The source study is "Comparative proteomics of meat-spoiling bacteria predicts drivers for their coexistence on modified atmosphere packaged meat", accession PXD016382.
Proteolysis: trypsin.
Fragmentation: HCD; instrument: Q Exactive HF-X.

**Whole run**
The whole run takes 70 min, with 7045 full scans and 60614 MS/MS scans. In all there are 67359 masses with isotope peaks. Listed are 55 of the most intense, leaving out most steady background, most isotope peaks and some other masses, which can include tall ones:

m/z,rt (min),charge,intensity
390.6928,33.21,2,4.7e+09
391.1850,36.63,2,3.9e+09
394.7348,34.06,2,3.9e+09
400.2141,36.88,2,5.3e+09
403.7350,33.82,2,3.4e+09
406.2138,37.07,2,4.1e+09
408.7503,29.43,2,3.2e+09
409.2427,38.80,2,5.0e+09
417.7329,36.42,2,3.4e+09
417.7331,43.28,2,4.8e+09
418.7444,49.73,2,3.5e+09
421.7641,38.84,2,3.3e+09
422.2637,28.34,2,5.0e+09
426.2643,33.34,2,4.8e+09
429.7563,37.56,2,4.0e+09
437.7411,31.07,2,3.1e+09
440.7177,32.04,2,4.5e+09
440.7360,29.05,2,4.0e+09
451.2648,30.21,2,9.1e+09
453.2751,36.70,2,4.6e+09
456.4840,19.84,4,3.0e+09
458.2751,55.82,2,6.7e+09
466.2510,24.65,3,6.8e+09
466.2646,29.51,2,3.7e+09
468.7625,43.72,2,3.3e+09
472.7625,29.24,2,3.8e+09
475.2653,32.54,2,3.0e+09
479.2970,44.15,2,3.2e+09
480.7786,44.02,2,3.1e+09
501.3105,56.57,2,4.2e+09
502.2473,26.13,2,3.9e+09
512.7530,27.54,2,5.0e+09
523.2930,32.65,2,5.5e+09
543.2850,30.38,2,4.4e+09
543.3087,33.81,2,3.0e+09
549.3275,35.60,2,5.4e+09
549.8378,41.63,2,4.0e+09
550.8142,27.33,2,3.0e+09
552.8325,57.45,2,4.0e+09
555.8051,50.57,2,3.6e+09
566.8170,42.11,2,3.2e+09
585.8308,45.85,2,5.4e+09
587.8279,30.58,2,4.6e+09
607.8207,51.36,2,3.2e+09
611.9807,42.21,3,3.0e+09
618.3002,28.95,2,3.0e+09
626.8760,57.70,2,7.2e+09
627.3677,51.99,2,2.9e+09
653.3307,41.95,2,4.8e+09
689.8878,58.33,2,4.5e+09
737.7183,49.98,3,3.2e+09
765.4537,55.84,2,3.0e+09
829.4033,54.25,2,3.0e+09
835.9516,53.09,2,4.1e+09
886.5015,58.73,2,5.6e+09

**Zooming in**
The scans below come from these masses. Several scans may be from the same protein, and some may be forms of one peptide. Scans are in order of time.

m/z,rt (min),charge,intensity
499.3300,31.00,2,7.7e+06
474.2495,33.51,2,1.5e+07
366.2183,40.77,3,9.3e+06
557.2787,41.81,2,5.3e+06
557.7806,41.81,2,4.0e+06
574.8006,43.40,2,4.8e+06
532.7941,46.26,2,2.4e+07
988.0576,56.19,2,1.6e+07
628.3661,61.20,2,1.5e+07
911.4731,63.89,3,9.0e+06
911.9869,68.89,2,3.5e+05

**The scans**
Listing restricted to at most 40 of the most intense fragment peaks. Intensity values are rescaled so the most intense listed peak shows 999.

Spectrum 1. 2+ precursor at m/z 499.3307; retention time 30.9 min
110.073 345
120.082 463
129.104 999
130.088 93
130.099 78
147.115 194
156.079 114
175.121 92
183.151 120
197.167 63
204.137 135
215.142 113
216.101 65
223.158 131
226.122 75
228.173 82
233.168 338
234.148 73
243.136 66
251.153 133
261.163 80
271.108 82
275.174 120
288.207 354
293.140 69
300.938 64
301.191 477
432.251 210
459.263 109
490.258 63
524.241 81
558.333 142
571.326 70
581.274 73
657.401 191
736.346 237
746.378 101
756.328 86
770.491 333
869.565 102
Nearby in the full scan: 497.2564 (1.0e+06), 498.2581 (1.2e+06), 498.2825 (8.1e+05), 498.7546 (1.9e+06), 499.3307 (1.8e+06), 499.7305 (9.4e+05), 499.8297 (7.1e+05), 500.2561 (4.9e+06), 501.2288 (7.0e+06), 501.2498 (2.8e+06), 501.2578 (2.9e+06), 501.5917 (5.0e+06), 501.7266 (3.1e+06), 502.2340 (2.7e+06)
Candidate: KVIVVSAPGK
ID confidence: firm
Protein: Aspartokinase (C122C_0616, A0A9Q3SWE8)
Matched peaks:
mz,ion
129.104,y1-H2O+
130.088,y1-NH3+
147.115,y1+
204.137,y2+
226.122,internal APG
228.173,b2+
301.191,y3+
459.263,y5+
558.333,y6+
657.401,y7+
770.491,y8+
869.565,y9+

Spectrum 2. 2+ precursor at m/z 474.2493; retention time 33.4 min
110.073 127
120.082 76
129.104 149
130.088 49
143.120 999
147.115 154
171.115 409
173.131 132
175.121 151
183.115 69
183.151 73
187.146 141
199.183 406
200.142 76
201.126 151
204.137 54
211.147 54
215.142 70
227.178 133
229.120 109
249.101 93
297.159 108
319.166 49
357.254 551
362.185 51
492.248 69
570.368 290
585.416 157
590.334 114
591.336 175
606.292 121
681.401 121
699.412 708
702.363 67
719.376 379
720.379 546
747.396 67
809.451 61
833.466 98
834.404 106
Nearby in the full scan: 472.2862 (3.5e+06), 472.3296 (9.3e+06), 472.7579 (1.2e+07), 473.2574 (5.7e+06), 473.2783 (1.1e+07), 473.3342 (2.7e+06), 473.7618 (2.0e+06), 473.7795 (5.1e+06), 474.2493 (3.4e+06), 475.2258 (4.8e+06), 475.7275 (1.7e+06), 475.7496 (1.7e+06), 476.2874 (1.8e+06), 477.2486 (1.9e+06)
Candidate: LDLNTSER
ID confidence: good
Protein: Aspartokinase (C122C_0616, A0A9Q3SWE8)
Matched peaks:
mz,ion
175.121,y1+
201.126,a2+
229.120,b2+
492.248,y4+
606.292,y5+
719.376,y6+
834.404,y7+

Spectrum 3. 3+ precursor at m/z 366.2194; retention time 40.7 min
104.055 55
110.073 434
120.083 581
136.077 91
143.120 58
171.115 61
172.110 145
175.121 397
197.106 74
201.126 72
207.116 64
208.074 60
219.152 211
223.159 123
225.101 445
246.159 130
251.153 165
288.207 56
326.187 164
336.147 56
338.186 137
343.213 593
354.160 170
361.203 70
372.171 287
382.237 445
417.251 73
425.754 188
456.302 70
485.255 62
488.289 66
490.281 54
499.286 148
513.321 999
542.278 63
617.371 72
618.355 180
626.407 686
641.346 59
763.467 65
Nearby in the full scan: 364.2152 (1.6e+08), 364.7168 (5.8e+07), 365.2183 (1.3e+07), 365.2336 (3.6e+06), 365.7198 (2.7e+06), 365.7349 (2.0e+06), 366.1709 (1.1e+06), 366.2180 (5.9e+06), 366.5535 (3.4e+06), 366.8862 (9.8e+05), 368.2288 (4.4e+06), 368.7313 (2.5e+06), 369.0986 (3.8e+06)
Candidate: VFSHLGIPAR
ID confidence: firm
Protein: Aspartokinase (C122C_0616, A0A9Q3SWE8)
Matched peaks:
mz,ion
110.073,immonium H
120.083,immonium F
143.120,internal LG-CO
171.115,internal LG
172.110,y3++
175.121,y1+
197.106,internal SH-CO
219.152,a2+
223.159,internal HL-CO
225.101,internal SH
246.159,y2+
251.153,internal HL
326.187,y3-NH3+
338.186,internal SHL
343.213,y3+
354.160,internal FSH-H2O
372.171,internal FSH
382.237,y7++
425.754,y8++
456.302,y4+
485.255,internal FSHL
490.281,y9-H2O++
499.286,y9++
513.321,y5+
626.407,y6+
641.346,b6+
763.467,y7+

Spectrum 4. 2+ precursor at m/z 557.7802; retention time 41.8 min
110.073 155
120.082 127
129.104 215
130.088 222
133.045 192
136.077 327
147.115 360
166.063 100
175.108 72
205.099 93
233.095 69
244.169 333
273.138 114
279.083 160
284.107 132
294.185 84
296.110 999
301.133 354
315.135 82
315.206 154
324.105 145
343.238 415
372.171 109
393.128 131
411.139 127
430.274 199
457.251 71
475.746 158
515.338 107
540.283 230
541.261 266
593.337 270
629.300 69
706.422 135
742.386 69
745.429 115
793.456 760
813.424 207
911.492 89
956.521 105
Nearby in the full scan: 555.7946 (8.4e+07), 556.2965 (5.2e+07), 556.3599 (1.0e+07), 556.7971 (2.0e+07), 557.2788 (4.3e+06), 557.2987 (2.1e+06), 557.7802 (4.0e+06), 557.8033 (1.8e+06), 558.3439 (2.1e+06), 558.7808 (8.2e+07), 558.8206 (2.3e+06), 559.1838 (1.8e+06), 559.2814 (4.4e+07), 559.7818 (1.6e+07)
Candidate: YHAIGDYFK with an M+1 precursor
ID confidence: firm
Protein: Aspartokinase (C122C_0616, A0A9Q3SWE8)
Matched peaks:
mz,ion
110.073,immonium H
120.082,immonium F
129.104,y1-H2O+
130.088,y1-NH3+
136.077,immonium Y
147.115,y1+
273.138,a2+
294.185,y2+
301.133,b2+
372.171,b3+
457.251,y3+
475.746,y8++
629.300,y5+
742.386,y6+
813.424,y7+

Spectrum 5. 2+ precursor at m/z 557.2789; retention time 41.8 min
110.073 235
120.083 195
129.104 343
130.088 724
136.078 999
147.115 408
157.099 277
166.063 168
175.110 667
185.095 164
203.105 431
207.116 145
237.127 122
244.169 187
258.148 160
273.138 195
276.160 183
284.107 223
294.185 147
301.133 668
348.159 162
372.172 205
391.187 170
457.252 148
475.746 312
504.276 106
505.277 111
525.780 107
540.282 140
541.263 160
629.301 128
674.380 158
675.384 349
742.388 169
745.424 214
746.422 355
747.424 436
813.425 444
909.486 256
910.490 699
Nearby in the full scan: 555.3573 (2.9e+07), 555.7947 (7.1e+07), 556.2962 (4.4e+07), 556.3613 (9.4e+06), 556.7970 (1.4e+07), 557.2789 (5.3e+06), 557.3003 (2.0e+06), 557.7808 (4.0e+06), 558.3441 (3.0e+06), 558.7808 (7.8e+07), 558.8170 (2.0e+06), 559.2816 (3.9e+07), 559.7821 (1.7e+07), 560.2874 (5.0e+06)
Candidate: YHAIGDYFK
ID confidence: firm
Protein: Aspartokinase (C122C_0616, A0A9Q3SWE8)
Matched peaks:
mz,ion
110.073,immonium H
120.083,immonium F
129.104,y1-H2O+
130.088,y1-NH3+
136.078,immonium Y
147.115,y1+
273.138,a2+
294.185,y2+
301.133,b2+
372.172,b3+
457.252,y3+
475.746,y8++
629.301,y5+
742.388,y6+
813.425,y7+
Probably mixed in: TTYAGLIDEK (2+, m/z 555.80): b2+ 203.105, y2+ 276.160, y3+ 391.187, y4+ 504.276, y6+ 674.380, y7+ 745.424

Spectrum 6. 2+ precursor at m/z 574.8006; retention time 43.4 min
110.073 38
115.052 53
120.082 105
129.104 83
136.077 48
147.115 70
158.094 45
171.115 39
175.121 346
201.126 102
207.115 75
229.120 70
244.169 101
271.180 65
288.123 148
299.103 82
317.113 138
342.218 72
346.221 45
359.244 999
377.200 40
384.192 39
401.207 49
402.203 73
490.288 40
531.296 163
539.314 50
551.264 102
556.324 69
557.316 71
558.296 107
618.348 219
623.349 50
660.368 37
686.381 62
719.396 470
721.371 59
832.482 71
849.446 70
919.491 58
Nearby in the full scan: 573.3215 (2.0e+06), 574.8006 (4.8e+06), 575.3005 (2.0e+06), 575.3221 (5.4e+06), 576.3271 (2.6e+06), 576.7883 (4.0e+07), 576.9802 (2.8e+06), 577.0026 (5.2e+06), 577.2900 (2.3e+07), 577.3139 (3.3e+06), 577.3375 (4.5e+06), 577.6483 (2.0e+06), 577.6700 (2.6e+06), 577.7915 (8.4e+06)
Candidate: GGSDITGAIMAR
ID confidence: firm
Protein: Aspartokinase (C122C_0616, A0A9Q3SWE8)
Matched peaks:
mz,ion
115.052,b2+
158.094,y1-NH3+
175.121,y1+
299.103,b4-H2O+
317.113,b4+
377.200,y3+
490.288,y4+
618.348,y6+
719.396,y7+
832.482,y8+

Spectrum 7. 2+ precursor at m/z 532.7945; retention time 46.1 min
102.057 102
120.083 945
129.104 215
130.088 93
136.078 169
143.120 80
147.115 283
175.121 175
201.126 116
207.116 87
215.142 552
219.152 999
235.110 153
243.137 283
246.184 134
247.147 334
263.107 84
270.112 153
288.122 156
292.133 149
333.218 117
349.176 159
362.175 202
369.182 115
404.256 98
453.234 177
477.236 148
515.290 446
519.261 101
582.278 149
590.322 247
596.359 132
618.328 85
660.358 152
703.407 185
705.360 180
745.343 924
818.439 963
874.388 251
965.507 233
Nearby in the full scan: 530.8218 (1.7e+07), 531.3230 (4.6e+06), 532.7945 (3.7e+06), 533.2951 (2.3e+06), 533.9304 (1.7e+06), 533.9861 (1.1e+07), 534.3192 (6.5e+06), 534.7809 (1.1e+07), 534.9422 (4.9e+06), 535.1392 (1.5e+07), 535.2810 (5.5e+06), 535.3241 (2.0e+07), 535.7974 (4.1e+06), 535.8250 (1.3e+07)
Candidate: VFDIIQSDK
ID confidence: firm
Protein: Aspartokinase (C122C_0616, A0A9Q3SWE8)
Matched peaks:
mz,ion
120.083,immonium F
129.104,y1-H2O+
130.088,y1-NH3+
147.115,y1+
219.152,a2+
235.110,internal FD-CO
247.147,b2+
263.107,internal FD
349.176,y3+
362.175,b3+
477.236,y4+
590.322,y5+
703.407,y6+
818.439,y7+
965.507,y8+

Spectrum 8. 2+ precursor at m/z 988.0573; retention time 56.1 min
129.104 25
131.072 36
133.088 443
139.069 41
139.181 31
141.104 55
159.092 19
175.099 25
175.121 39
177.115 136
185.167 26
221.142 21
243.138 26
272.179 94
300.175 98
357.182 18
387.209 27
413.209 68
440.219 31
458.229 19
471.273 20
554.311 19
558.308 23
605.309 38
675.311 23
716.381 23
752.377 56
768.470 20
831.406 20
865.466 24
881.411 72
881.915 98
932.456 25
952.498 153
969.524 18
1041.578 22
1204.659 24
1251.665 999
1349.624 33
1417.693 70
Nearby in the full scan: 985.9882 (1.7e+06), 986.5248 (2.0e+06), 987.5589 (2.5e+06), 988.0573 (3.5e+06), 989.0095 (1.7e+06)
Candidate: unidentified

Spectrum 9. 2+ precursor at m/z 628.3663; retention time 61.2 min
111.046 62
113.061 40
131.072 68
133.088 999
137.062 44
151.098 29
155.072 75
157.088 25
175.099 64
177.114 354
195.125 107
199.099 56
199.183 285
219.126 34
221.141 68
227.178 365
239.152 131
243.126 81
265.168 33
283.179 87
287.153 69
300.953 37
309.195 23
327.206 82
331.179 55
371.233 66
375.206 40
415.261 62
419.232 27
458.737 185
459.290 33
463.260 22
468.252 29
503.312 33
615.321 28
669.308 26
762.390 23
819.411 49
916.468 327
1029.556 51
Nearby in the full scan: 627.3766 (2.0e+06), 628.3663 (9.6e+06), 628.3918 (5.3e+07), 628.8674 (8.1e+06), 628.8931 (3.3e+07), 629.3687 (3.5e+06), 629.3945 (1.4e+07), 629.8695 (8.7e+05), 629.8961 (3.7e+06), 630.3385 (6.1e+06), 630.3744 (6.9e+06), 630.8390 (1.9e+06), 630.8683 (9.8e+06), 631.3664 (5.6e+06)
Candidate: LIIPGFFGYTK
ID confidence: firm
Protein: Aspartokinase (C122C_0616, A0A9Q3SWE8)
Matched peaks:
mz,ion
199.183,a2+
227.178,b2+
458.737,y8++
468.252,y4+
615.321,y5+
669.308,internal PGFFGY
762.390,y6+
819.411,y7+
916.468,y8+
1029.556,y9+

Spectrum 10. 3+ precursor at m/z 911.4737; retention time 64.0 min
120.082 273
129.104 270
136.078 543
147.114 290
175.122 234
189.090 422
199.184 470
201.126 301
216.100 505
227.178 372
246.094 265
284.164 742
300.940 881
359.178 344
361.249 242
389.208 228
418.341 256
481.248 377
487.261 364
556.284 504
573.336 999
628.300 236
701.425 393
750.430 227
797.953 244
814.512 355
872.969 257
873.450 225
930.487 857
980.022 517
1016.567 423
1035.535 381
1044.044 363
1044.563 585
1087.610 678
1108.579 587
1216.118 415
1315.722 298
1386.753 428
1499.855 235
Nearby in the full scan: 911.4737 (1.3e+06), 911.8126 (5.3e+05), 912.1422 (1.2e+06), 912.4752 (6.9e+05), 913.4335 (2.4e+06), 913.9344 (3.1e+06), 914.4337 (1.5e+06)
Candidate: TSLSQEQVDNMLADIASDIKPDTLK
ID confidence: firm
Protein: Aspartokinase (C122C_0616, A0A9Q3SWE8)
Matched peaks:
mz,ion
129.104,y1-H2O+
147.114,y1+
189.090,b2+
201.126,internal SL
216.100,internal SQ
246.094,internal NM
284.164,b3-H2O+
359.178,internal NML
361.249,y3+
389.208,b4+
573.336,y5+
628.300,b6-H2O+
701.425,y6+
750.430,y14++
814.512,y7+
872.969,y16++
873.450,b8+
930.487,y17++
980.022,y18++
1016.567,y9+
1035.535,y19-NH3++
1044.044,y19++
1087.610,y10+
1108.579,y20++
1216.118,y22++
1315.722,y12+
1386.753,y13+
1499.855,y14+

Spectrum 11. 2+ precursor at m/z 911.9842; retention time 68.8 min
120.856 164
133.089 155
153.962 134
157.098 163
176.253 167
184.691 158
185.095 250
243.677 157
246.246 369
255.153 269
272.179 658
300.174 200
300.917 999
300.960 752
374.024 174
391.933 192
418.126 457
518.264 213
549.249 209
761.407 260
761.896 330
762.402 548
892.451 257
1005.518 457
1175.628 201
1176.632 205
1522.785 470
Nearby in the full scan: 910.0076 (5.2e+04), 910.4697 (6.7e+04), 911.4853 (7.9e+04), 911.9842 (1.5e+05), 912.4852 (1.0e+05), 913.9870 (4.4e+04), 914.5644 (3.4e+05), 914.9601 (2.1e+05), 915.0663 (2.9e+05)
Candidate: WLPSYGIIMIVGEGMR with an M+1 precursor
ID confidence: tentative
Other contenders: WIPSYGIIMIVGEGMR with an M+1 precursor (speculative)
Mass alone cannot separate the I and L versions.
Protein: Aspartokinase (C122C_0616, A0A9Q3SWE8)
Matched peaks, assuming the first:
mz,ion
272.179,a2+
300.174,b2+
518.264,internal PSYGI
549.249,y5+
761.407,y7+
761.896,y14++
762.402,y14++ 13C
892.451,y8+
1005.518,y9+
1175.628,y11+
1176.632,y11+ 13C
1522.785,y14+

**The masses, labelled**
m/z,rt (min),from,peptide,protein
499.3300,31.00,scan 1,KVIVVSAPGK,Aspartokinase (A0A9Q3SWE8)
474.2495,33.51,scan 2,LDLNTSER,Aspartokinase (A0A9Q3SWE8)
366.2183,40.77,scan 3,VFSHLGIPAR,Aspartokinase (A0A9Q3SWE8)
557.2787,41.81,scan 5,YHAIGDYFK,Aspartokinase (A0A9Q3SWE8)
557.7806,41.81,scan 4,YHAIGDYFK with an M+1 precursor,Aspartokinase (A0A9Q3SWE8)
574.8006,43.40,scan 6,GGSDITGAIMAR,Aspartokinase (A0A9Q3SWE8)
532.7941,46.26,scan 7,VFDIIQSDK,Aspartokinase (A0A9Q3SWE8)
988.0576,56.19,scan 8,unassigned,-
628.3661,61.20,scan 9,LIIPGFFGYTK,Aspartokinase (A0A9Q3SWE8)
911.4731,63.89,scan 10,TSLSQEQVDNMLADIASDIKPDTLK,Aspartokinase (A0A9Q3SWE8)
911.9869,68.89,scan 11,WLPSYGIIMIVGEGMR with an M+1 precursor (I or L uncertain),Aspartokinase (A0A9Q3SWE8)

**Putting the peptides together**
- Scans 1, 2, 3, 4, 5, 6, 7, 9, 10 and 11: 9 peptides of Aspartokinase (C122C_0616, A0A9Q3SWE8). These scans cover residues 20-28, 31-40, 76-84, 130-139, 170-188, 198-209 and 357-397 of its 452 residues.